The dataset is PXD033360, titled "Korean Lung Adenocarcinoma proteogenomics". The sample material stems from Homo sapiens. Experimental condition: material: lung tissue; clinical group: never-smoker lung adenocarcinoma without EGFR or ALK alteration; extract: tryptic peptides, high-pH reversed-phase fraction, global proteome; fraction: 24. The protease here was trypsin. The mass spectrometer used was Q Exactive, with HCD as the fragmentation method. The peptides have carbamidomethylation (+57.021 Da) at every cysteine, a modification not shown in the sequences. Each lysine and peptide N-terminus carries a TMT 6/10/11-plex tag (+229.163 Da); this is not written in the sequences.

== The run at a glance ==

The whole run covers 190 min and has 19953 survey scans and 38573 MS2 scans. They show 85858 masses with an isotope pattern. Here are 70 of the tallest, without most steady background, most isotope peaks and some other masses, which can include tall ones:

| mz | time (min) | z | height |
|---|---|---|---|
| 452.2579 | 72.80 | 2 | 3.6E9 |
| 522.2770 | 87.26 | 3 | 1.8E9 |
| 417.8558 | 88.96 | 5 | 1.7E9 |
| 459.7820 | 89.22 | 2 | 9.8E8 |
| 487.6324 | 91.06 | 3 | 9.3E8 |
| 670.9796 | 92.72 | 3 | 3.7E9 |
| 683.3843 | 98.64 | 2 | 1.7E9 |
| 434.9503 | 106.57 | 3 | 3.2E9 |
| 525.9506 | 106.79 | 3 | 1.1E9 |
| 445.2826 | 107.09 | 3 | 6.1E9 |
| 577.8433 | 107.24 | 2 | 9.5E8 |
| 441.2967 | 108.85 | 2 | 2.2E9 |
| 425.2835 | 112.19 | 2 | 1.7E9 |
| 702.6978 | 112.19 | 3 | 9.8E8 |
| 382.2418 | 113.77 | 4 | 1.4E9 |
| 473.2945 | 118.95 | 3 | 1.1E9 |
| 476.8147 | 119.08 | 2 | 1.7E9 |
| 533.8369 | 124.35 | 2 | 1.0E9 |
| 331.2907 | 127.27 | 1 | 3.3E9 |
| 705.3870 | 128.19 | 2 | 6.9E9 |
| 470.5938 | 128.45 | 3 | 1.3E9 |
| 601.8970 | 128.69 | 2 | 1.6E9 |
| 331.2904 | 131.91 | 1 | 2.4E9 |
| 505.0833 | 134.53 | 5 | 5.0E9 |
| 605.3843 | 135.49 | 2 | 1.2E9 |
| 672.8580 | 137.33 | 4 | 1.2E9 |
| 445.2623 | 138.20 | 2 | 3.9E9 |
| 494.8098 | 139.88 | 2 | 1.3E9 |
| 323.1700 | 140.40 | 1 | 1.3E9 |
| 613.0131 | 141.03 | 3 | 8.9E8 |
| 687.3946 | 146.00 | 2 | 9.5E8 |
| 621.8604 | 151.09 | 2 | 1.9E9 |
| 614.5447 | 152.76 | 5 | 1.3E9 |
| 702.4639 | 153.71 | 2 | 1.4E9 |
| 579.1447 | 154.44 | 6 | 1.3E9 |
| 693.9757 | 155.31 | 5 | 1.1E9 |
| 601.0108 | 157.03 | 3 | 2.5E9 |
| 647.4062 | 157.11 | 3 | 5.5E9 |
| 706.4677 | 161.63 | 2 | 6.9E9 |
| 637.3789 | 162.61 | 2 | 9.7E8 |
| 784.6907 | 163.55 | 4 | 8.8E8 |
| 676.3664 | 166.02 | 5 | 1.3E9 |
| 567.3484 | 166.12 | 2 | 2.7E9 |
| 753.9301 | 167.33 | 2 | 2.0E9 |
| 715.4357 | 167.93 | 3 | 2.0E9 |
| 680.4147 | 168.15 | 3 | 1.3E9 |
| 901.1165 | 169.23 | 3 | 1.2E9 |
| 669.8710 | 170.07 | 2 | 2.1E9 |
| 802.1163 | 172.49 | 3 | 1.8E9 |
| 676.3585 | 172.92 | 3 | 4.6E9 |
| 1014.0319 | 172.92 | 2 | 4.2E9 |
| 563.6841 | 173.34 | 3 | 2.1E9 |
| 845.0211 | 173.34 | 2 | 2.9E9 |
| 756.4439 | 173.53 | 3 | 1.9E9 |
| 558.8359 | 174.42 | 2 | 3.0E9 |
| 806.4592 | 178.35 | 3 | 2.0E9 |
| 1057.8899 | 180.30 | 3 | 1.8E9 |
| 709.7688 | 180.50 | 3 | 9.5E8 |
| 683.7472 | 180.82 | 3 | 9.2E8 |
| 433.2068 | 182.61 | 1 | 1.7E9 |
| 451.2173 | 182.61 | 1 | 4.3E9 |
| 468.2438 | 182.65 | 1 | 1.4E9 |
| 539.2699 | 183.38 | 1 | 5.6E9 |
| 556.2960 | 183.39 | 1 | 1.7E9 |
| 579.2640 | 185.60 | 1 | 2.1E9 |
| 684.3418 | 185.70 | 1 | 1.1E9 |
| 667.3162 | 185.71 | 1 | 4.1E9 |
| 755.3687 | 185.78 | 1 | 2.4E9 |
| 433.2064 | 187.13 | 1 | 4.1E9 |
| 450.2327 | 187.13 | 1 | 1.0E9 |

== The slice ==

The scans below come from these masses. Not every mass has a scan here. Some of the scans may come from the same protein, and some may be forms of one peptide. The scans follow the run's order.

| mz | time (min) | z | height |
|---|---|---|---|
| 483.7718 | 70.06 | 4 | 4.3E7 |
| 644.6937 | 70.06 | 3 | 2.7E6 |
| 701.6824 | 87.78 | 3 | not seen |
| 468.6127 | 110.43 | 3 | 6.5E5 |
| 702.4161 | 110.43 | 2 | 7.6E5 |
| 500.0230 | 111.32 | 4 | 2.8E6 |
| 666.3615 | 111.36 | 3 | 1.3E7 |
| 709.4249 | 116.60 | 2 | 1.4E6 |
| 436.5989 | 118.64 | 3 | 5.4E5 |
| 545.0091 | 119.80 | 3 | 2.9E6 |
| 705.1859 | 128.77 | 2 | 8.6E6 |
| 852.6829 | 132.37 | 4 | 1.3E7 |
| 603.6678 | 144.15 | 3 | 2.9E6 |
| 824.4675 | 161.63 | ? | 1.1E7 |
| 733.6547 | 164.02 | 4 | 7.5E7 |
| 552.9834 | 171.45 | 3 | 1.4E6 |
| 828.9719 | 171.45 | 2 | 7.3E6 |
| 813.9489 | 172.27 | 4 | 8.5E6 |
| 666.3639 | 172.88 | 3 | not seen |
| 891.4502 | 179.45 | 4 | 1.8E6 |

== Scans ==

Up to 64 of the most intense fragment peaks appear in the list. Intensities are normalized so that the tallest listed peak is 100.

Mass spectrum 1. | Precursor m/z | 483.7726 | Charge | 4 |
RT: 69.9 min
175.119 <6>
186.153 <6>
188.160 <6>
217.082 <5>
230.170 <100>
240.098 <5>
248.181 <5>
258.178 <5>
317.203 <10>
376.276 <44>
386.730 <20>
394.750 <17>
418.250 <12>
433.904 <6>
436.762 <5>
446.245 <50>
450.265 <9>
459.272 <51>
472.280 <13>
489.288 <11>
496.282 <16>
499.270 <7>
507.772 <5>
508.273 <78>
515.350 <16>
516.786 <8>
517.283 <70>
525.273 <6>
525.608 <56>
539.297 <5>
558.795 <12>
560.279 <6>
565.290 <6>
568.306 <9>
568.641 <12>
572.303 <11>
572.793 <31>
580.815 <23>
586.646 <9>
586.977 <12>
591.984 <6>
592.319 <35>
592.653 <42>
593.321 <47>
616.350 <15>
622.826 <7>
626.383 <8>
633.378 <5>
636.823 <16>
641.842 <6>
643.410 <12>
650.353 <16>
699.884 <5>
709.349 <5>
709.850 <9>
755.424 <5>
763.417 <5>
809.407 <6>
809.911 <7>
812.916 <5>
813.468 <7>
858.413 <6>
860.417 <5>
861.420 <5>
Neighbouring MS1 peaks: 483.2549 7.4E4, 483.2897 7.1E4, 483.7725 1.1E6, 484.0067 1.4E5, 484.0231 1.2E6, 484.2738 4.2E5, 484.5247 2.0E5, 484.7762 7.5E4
Fragment matches: 376.276 = y1; 394.750 = y4²⁺; 459.272 = y5²⁺; 516.786 = y6²⁺; 580.815 = y7²⁺; 496.282 = y10³⁺; 539.297 = y11³⁺; 317.203 = b1; 446.245 = b2; 517.283 = b3; 616.350 = b4; 386.730 = b5²⁺; 508.273 = b7²⁺; 572.793 = b8²⁺; 636.823 = b9²⁺; 515.350 = y2-NH3; 258.178 = y2-NH3²⁺; 643.410 = y3-NH3; 450.265 = y5-H2O²⁺; 572.303 = y7-NH3²⁺; 650.353 = y8-NH3²⁺; 699.884 = y9-NH3²⁺; 499.270 = b3-H2O; 755.424 = b5-NH3; 418.250 = a2; 489.288 = a3; 230.170 = tag ion
Peptide matches:
1. SEAVRQDEQQRK - very high
From: Ribosome-binding protein 1 (RRBP1, Q9P2E9)

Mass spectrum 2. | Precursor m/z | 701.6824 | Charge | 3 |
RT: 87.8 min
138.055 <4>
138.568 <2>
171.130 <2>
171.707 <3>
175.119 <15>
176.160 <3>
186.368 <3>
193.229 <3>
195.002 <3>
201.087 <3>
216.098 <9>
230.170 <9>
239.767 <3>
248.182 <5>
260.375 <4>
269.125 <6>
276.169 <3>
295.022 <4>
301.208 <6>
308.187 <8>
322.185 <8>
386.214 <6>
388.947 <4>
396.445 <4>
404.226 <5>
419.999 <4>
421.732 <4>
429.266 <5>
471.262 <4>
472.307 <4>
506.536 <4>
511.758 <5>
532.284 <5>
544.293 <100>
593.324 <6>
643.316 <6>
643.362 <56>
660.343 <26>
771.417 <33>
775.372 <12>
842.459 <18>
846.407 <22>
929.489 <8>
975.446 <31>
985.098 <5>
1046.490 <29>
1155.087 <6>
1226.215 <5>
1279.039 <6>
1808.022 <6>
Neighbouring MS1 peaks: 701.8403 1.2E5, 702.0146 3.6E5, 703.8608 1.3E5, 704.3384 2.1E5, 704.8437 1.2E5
Fragment matches: 175.119 = y1; 276.169 = y2; 404.226 = y3; 532.284 = y4; 660.343 = y5; 775.372 = y6; 846.407 = y7; 975.446 = y8; 1046.490 = y9; 301.208 = b1; 429.266 = b2; 544.293 = b3; 643.362 = b4; 771.417 = b5; 842.459 = b6; 929.489 = b7; 386.214 = y3-H2O; 643.316 = y5-NH3; 201.087 = AE internal; 216.098 = SQ internal; 230.170 = tag ion
Peptide matches:
1. AQDVQASQAEADQQQTR - very high
From: Ribosome-binding protein 1 (RRBP1, Q9P2E9)

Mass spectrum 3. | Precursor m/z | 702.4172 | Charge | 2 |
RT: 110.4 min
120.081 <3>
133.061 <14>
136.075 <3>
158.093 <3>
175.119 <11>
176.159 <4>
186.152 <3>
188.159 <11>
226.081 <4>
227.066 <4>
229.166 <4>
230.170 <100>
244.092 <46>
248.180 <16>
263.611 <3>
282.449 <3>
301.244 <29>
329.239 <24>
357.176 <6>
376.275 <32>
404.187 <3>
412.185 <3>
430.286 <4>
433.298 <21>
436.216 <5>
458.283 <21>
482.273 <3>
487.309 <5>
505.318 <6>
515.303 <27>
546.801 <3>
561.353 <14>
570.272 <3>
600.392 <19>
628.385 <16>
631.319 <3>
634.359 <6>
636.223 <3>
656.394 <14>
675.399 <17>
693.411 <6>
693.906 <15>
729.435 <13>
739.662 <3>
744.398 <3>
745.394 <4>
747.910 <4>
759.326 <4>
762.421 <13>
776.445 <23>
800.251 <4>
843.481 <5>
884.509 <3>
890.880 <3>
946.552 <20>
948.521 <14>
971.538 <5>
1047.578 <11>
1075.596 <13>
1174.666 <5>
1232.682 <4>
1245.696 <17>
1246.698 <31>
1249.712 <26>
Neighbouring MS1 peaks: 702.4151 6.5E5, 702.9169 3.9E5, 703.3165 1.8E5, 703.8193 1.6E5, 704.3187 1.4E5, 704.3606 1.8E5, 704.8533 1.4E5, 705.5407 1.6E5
Fragment matches: 376.275 = y1; 433.298 = y2; 561.353 = y3; 675.399 = y4; 776.445 = y5; 946.552 = y7; 1075.596 = y8; 329.239 = b1; 458.283 = b2; 515.303 = b3; 628.385 = b4; 729.435 = b5; 843.481 = b6; 971.538 = b7; 301.244 = a1; 430.286 = a2; 487.309 = a3; 600.392 = a4; 693.411 = parent-H2O²⁺; 693.906 = parent-NH3²⁺; 230.170 = tag ion
Peptide matches:
1. VEGITNQGK - very high
From: Ribosome-binding protein 1 (RRBP1, Q9P2E9)

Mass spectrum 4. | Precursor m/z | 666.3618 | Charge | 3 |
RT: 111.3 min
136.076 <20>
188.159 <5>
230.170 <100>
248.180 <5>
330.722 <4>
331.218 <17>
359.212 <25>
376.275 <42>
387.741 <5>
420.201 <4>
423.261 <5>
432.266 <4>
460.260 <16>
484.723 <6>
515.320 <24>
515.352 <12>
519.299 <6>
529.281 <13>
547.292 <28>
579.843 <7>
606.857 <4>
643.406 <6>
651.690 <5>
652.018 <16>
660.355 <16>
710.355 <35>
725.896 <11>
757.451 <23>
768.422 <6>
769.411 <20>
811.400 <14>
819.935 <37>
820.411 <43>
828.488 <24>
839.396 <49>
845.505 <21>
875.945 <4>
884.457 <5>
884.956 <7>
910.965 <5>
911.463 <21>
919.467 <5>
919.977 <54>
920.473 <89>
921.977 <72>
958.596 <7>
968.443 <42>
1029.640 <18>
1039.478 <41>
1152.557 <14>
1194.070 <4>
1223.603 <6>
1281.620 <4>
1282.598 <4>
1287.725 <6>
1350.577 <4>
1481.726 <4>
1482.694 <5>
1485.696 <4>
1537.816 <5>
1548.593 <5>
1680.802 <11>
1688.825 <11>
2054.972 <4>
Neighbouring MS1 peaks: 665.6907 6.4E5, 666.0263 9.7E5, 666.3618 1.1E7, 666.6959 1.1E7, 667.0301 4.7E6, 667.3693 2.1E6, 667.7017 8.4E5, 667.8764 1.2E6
Fragment matches: 376.275 = y1; 330.722 = y3²⁺; 387.741 = y4²⁺; 845.505 = y5; 423.261 = y5²⁺; 958.596 = y6; 1029.640 = y7; 515.320 = y7²⁺; 579.843 = y8²⁺; 1287.725 = y9; 725.896 = y10²⁺; 1537.816 = y11; 769.411 = y11²⁺; 819.935 = y12²⁺; 359.212 = b1; 460.260 = b2; 547.292 = b3; 710.355 = b4; 839.396 = b5; 968.443 = b6; 1039.478 = b7; 1152.557 = b8; 1223.603 = b9; 811.400 = b12²⁺; 515.352 = y2-NH3; 643.406 = y3-NH3; 757.451 = y4-NH3; 828.488 = y5-NH3; 529.281 = b3-H2O; 331.218 = a1; 432.266 = a2; 519.299 = a3; 660.355 = parent-H2O³⁺; 136.076 = imm Y; 230.170 = tag ion
Peptide matches:
1. ETSYEEALANQRK - very high
From: Ribosome-binding protein 1 (RRBP1, Q9P2E9)

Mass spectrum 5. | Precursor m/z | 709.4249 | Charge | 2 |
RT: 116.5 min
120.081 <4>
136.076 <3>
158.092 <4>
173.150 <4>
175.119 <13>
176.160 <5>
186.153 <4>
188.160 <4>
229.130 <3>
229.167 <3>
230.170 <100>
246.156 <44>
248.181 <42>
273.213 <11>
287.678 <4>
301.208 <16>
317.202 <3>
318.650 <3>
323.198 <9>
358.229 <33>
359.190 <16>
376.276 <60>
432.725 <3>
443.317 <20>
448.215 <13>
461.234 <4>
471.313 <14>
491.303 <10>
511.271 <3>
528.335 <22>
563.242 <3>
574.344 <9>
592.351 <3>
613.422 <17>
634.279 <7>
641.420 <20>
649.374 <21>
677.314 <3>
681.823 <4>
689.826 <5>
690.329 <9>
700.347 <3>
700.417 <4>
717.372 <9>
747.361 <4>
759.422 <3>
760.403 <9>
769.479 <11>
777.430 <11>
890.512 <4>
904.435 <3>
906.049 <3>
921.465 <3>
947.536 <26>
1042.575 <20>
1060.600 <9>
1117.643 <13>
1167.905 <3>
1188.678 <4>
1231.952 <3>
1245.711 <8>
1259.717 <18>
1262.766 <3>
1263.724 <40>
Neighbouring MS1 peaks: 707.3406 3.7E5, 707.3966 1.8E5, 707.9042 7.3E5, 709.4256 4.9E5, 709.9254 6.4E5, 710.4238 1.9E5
Fragment matches: 376.276 = y1; 491.303 = y2; 592.351 = y3; 649.374 = y4; 777.430 = y5; 890.512 = y6; 947.536 = y7; 1117.643 = y9; 301.208 = b1; 358.229 = b2; 471.313 = b3; 528.335 = b4; 641.420 = b5; 769.479 = b6; 1042.575 = b9; 574.344 = y3-H2O; 759.422 = y5-H2O; 760.403 = y5-NH3; 273.213 = a1; 443.317 = a3; 613.422 = a5; 700.417 = parent-H2O²⁺; 230.170 = tag ion
Peptide matches:
1. AGIGIQGTDK - very high
From: NHL repeat-containing protein 2 (NHLRC2, Q8NBF2)

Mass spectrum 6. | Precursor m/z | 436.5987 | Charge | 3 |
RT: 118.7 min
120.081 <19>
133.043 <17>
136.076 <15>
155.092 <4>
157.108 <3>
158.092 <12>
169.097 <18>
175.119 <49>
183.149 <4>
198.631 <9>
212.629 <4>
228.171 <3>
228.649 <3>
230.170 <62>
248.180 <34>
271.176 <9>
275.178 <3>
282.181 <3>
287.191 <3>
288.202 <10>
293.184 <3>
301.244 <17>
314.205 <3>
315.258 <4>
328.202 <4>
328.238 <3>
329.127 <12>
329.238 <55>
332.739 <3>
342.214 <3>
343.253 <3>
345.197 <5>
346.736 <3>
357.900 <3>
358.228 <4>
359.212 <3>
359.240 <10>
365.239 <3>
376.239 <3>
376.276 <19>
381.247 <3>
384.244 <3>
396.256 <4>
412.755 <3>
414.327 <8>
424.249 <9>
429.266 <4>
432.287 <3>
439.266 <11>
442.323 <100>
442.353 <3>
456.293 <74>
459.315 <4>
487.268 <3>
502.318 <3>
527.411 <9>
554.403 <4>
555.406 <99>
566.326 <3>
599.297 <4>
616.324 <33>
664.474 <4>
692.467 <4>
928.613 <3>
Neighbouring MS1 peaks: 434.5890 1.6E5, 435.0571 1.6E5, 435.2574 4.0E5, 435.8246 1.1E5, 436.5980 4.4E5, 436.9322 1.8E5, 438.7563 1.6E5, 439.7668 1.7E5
Fragment matches: 175.119 = y1; 288.202 = y2; 359.240 = y3; 456.293 = y4; 228.649 = y4²⁺; 616.324 = y5; 329.238 = b1; 442.323 = b2; 555.406 = b3; 692.467 = b4; 346.736 = b4²⁺; 157.108 = y1-H2O; 158.092 = y1-NH3; 271.176 = y2-NH3; 342.214 = y3-NH3; 439.266 = y4-NH3; 599.297 = y5-NH3; 301.244 = a1; 414.327 = a2; 527.411 = a3; 664.474 = a4; 169.097 = PA internal; 282.181 = PAL internal; 329.127 = CPA internal; 133.043 = imm C(cam); 230.170 = tag ion
Peptide matches:
1. VLLHCPALR - very high
From: DALR anticodon-binding domain-containing protein 3 (DALRD3, Q5D0E6)

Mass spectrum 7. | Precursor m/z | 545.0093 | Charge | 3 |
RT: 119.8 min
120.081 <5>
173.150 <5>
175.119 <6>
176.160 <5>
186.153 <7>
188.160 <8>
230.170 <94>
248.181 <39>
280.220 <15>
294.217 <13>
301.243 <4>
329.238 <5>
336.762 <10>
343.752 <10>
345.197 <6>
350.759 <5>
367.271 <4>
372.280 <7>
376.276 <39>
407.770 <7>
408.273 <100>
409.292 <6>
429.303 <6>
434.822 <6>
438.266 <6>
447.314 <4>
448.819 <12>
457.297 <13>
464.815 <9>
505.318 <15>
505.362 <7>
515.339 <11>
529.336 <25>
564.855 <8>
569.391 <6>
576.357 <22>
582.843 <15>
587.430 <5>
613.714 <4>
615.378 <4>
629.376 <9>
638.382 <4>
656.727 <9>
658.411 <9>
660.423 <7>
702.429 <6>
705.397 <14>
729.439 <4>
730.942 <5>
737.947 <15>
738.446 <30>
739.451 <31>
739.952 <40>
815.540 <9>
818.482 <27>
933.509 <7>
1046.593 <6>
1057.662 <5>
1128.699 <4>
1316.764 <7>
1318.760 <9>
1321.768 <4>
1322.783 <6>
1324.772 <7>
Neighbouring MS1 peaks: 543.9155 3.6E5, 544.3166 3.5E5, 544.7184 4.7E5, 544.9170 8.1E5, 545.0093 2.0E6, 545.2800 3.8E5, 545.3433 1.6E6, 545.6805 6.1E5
Fragment matches: 376.276 = y1; 505.318 = y2; 576.357 = y3; 705.397 = y4; 818.482 = y5; 933.509 = y6; 1046.593 = y7; 587.430 = b1; 294.217 = b1²⁺; 350.759 = b2²⁺; 815.540 = b3; 408.273 = b3²⁺; 464.815 = b4²⁺; 1057.662 = b5; 529.336 = b5²⁺; 1128.699 = b6; 564.855 = b6²⁺; 629.376 = b7²⁺; 230.170 = tag ion
Peptide matches:
1. KIDLEAEK - very high
From: NHL repeat-containing protein 2 (NHLRC2, Q8NBF2)

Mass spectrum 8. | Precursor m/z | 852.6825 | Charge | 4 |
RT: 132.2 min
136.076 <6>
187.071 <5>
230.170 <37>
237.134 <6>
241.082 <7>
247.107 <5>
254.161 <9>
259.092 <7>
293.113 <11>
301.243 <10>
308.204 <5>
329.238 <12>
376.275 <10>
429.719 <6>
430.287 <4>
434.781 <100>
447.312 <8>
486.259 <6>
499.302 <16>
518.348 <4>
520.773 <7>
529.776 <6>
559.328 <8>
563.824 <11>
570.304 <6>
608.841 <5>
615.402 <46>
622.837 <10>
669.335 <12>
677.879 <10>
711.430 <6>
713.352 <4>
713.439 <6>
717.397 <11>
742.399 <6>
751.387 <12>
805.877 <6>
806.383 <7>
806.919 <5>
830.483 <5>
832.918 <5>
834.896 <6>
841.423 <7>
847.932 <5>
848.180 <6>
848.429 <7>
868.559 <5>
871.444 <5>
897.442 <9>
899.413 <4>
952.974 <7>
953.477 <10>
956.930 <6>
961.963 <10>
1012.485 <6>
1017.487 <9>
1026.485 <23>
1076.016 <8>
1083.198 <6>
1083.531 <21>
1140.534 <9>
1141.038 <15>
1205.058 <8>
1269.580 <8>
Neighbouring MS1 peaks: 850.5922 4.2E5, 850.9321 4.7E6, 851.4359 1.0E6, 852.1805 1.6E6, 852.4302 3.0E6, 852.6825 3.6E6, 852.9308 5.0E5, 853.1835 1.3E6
Fragment matches: none
Peptide matches: no confident match

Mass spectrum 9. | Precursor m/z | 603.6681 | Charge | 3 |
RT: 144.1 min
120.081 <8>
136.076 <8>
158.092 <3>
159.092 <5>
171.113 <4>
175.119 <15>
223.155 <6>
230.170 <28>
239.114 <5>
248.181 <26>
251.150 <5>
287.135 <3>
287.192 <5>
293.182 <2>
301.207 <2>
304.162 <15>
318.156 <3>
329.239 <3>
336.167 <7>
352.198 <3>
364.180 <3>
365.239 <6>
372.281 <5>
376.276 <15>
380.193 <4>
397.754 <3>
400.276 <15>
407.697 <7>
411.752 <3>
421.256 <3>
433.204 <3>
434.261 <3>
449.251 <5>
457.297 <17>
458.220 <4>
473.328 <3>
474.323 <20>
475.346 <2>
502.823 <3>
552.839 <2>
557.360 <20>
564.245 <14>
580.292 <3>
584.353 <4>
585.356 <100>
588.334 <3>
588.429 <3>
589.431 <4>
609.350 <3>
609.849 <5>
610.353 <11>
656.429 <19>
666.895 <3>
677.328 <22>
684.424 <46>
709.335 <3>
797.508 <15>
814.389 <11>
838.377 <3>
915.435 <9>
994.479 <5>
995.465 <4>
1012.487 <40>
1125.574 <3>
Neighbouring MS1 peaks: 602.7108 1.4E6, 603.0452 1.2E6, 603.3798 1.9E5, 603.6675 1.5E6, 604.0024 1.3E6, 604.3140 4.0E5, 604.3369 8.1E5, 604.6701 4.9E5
Fragment matches: 175.119 = y1; 304.162 = y2; 433.204 = y3; 564.245 = y4; 677.328 = y5; 814.389 = y6; 407.697 = y6²⁺; 915.435 = y7; 458.220 = y7²⁺; 1012.487 = y8; 1125.574 = y9; 287.192 = b1; 400.276 = b2; 457.297 = b3; 585.356 = b4; 684.424 = b5; 797.508 = b6; 158.092 = y1-NH3; 287.135 = y2-NH3; 994.479 = y8-H2O; 995.465 = y8-NH3; 372.281 = a2; 557.360 = a4; 656.429 = a5; 171.113 = IG internal; 223.155 = HL-CO internal; 239.114 = TH internal; 251.150 = HL internal; 318.156 = PTH-H2O internal; 336.167 = PTH internal; 352.198 = THL internal; 449.251 = LPTH internal; 580.292 = PTHLM internal; 709.335 = PTHLME internal; 230.170 = tag ion
Peptide matches:
1. GIGQVLPTHLMEER - very high
From: Focal adhesion kinase 1 (PTK2, Q05397)

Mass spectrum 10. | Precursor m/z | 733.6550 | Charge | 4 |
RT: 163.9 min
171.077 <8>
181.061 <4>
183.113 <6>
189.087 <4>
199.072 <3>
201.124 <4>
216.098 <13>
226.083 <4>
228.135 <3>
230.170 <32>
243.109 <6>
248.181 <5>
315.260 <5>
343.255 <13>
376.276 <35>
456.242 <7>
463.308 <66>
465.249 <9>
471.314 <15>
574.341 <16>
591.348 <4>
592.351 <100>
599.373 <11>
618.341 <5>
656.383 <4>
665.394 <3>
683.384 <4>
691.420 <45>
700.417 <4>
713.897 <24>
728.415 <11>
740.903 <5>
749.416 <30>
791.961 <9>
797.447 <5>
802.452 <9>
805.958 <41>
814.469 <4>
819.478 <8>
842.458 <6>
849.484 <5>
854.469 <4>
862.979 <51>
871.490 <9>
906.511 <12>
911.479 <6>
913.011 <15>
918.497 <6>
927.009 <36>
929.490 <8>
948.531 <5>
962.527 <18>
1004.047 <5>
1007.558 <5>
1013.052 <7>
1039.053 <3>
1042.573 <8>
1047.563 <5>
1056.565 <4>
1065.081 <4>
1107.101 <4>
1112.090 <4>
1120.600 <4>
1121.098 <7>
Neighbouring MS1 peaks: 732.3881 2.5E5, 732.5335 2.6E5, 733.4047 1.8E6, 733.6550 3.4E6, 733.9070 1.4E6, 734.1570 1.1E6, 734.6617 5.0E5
Fragment matches: 376.276 = y1; 463.308 = y2; 592.351 = y3; 691.420 = y4; 819.478 = y5; 906.511 = y6; 1007.558 = y7; 343.255 = b1; 471.314 = b2; 599.373 = b3; 728.415 = b4; 842.458 = b5; 929.490 = b6; 1042.573 = b7; 656.383 = b9²⁺; 713.897 = b10²⁺; 749.416 = b11²⁺; 805.958 = b12²⁺; 862.979 = b13²⁺; 927.009 = b14²⁺; 962.527 = b15²⁺; 1013.052 = b16²⁺; 1056.565 = b17²⁺; 1120.600 = b18²⁺; 574.341 = y3-H2O; 802.452 = y5-NH3; 911.479 = b6-H2O; 740.903 = b11-NH3²⁺; 797.447 = b12-NH3²⁺; 854.469 = b13-NH3²⁺; 918.497 = b14-NH3²⁺; 1004.047 = b16-H2O²⁺; 1047.563 = b17-H2O²⁺; 1112.090 = b18-NH3²⁺; 315.260 = a1; 700.417 = a4; 171.077 = TS-H2O internal; 183.113 = SI-H2O internal; 189.087 = TS internal; 201.124 = SI internal; 216.098 = SQ internal; 228.135 = LN internal; 243.109 = NQ internal; 230.170 = tag ion; 1121.098 = b18²⁺ isotope
Peptide matches:
1. LQQENSILRDALNQATSQVESK selected as M+1 - very high
From: Ribosome-binding protein 1 (RRBP1, Q9P2E9)

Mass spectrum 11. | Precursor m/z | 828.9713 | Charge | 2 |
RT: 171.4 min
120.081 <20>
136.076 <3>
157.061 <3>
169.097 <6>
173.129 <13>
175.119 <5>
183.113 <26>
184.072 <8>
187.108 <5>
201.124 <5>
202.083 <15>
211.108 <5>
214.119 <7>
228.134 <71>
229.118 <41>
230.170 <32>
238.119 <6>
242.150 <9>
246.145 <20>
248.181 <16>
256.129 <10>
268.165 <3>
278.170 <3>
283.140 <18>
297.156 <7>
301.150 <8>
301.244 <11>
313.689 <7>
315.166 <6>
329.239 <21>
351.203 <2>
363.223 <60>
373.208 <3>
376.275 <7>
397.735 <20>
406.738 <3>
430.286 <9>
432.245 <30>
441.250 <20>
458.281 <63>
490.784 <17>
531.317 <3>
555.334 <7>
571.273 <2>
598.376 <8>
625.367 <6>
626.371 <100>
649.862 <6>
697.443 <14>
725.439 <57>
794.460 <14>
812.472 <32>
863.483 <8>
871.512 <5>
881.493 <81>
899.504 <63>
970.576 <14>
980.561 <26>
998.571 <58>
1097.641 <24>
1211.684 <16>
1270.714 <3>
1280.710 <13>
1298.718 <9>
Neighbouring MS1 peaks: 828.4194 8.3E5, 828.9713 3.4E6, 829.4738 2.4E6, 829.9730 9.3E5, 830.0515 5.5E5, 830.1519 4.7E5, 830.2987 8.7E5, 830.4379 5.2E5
Fragment matches: 246.145 = y2; 329.239 = b1; 458.281 = b2; 555.334 = b3; 626.371 = b4; 725.439 = b5; 812.472 = b6; 899.504 = b7; 998.571 = b8; 1097.641 = b9; 1211.684 = b10; 1298.718 = b11; 228.134 = y2-H2O; 229.118 = y2-NH3; 794.460 = b6-H2O; 881.493 = b7-H2O; 980.561 = b8-H2O; 1280.710 = b11-H2O; 301.244 = a1; 430.286 = a2; 598.376 = a4; 697.443 = a5; 871.512 = a7; 970.576 = a8; 1270.714 = a11; 169.097 = PA internal; 173.129 = SI-CO internal; 183.113 = SI-H2O internal; 184.072 = NS-H2O internal; 187.108 = VS internal; 201.124 = SI internal; 202.083 = NS internal; 214.119 = VN internal; 242.150 = IQ internal; 268.165 = PAV internal; 283.140 = VNS-H2O internal; 297.156 = NSI-H2O internal; 301.150 = VNS internal; 315.166 = NSI internal; 373.208 = VSSV internal; 230.170 = tag ion
Peptide matches:
1. VEPAVSSVVNSIQV - very high
From: Ribosome-binding protein 1 (RRBP1, Q9P2E9)

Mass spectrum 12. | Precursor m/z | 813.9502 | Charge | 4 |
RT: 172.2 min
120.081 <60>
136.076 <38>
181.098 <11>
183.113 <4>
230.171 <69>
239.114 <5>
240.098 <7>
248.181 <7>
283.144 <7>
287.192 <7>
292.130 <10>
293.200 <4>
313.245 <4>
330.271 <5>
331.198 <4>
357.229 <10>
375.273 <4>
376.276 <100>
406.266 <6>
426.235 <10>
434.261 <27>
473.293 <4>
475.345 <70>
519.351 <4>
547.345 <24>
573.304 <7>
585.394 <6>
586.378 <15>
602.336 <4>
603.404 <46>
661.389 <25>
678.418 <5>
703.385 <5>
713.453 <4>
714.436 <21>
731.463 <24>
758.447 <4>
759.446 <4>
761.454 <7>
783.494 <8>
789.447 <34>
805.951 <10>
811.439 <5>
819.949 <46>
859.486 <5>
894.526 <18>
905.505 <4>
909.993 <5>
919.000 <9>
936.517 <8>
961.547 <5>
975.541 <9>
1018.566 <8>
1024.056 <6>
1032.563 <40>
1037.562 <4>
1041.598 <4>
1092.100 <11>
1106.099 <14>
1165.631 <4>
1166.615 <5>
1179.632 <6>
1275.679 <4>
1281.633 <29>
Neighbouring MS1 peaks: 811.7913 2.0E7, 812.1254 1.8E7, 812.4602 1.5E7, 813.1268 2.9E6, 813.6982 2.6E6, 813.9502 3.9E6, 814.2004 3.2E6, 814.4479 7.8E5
Fragment matches: 376.276 = y1; 475.345 = y2; 603.404 = y3; 731.463 = y4; 894.526 = y5; 1041.598 = y6; 287.192 = b1; 434.261 = b2; 547.345 = b3; 661.389 = b4; 789.447 = b5; 936.517 = b6; 1037.562 = b7; 1166.615 = b8; 1281.633 = b9; 819.949 = b10²⁺; 919.000 = b12²⁺; 975.541 = b13²⁺; 1032.563 = b14²⁺; 1106.099 = b15²⁺; 1179.632 = b16²⁺; 585.394 = y3-H2O; 586.378 = y3-NH3; 713.453 = y4-H2O; 714.436 = y4-NH3; 811.439 = b10-NH3²⁺; 909.993 = b12-H2O²⁺; 1024.056 = b14-NH3²⁺; 406.266 = a2; 519.351 = a3; 761.454 = a5; 292.130 = YQ internal; 426.235 = PTLN internal; 473.293 = DK internal; 573.304 = PTLNF internal; 602.336 = EDK internal; 703.385 = TEDK internal; 120.081 = imm F; 136.076 = imm Y; 230.171 = tag ion
Peptide matches:
1. GFLNQFTEDKPTLNFFYQQVK selected as M+1 - very high
From: Focal adhesion kinase 1 (PTK2, Q05397)

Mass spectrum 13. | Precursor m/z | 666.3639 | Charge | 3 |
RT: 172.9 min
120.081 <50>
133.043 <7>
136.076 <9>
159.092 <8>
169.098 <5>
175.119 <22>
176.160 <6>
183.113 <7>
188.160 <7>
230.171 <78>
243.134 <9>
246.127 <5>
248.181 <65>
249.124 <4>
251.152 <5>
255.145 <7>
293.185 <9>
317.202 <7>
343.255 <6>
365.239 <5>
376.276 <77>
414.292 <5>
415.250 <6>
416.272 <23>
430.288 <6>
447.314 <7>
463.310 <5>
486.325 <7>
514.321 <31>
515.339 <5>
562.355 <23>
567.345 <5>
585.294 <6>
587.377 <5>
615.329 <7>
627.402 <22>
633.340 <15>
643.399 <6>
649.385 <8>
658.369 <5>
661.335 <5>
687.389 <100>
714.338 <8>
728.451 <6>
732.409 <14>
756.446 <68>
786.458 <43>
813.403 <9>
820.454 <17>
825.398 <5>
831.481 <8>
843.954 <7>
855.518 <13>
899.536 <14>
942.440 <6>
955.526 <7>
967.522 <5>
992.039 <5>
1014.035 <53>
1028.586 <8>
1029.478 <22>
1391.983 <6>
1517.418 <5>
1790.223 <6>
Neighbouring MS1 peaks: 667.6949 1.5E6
Fragment matches: 175.119 = y1; 585.294 = y4; 714.338 = y5; 813.403 = y6; 942.440 = y7; 1029.478 = y8; 415.250 = b2; 514.321 = b3; 627.402 = b4; 756.446 = b5; 855.518 = b6; 486.325 = a3; 728.451 = a5; 133.043 = imm C(cam); 230.171 = tag ion
Peptide matches:
1. QGVLEVLSEVECHLR - very high
From: Nephrocystin-4 (NPHP4, O75161)

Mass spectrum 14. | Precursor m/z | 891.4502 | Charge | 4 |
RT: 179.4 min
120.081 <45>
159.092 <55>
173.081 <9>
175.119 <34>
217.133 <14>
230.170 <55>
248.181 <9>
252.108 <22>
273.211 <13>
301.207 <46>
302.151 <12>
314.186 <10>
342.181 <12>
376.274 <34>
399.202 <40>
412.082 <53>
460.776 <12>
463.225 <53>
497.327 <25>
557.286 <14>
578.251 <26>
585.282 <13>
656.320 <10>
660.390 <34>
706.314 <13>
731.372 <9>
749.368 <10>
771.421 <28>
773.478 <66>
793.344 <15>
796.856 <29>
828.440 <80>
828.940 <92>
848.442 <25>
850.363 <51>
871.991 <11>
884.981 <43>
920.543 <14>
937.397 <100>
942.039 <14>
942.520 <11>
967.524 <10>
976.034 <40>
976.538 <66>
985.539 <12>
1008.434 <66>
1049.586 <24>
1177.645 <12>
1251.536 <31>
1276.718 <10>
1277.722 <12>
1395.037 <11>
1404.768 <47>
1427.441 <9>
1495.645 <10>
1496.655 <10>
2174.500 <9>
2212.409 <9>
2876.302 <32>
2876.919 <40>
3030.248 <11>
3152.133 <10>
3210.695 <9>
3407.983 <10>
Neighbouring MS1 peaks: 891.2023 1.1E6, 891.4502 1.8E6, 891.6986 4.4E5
Fragment matches: none
Peptide matches: none found

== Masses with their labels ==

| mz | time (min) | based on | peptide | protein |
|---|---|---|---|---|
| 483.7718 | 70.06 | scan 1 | SEAVRQDEQQRK | RRBP1 |
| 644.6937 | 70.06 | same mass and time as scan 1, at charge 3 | SEAVRQDEQQRK | RRBP1 |
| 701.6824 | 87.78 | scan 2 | AQDVQASQAEADQQQTR | RRBP1 |
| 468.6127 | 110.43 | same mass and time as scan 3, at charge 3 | VEGITNQGK | RRBP1 |
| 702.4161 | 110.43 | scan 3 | VEGITNQGK | RRBP1 |
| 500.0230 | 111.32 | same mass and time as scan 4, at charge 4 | ETSYEEALANQRK | RRBP1 |
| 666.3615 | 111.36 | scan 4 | ETSYEEALANQRK | RRBP1 |
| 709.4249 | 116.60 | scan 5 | AGIGIQGTDK | NHLRC2 |
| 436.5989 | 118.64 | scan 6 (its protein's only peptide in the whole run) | VLLHCPALR | DALRD3 (rests on one peptide) |
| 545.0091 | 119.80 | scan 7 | KIDLEAEK | NHLRC2 |
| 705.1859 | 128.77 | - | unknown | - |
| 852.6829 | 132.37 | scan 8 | unknown | - |
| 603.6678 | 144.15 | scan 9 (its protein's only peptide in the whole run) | GIGQVLPTHLMEER | PTK2 (rests on one peptide) |
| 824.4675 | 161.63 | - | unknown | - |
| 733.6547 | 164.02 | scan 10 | LQQENSILRDALNQATSQVESK selected as M+1 | RRBP1 |
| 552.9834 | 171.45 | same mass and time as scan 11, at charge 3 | VEPAVSSVVNSIQV | RRBP1 |
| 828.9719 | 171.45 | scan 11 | VEPAVSSVVNSIQV | RRBP1 |
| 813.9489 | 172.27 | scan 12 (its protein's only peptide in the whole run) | GFLNQFTEDKPTLNFFYQQVK selected as M+1 | PTK2 (rests on one peptide) |
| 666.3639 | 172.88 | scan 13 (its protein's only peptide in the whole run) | QGVLEVLSEVECHLR | NPHP4 (rests on one peptide) |
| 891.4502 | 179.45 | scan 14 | unknown | - |

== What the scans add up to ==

- Scans 1, 2, 3, 4, 10 and 11: 6 peptides of Ribosome-binding protein 1 (RRBP1, Q9P2E9). These scans cover residues 35-47, 149-162, 560-568, 798-819, 842-853 and 972-988 of its 1410 residues.
- Scans 5 and 7: 2 peptides of NHL repeat-containing protein 2 (NHLRC2, Q8NBF2). These scans cover residues 303-310 and 315-324 of its 726 residues.
- Scans 9 and 12: 2 peptides of Focal adhesion kinase 1 (PTK2, Q05397). These scans cover residues 132-152 and 798-811 of its 1052 residues.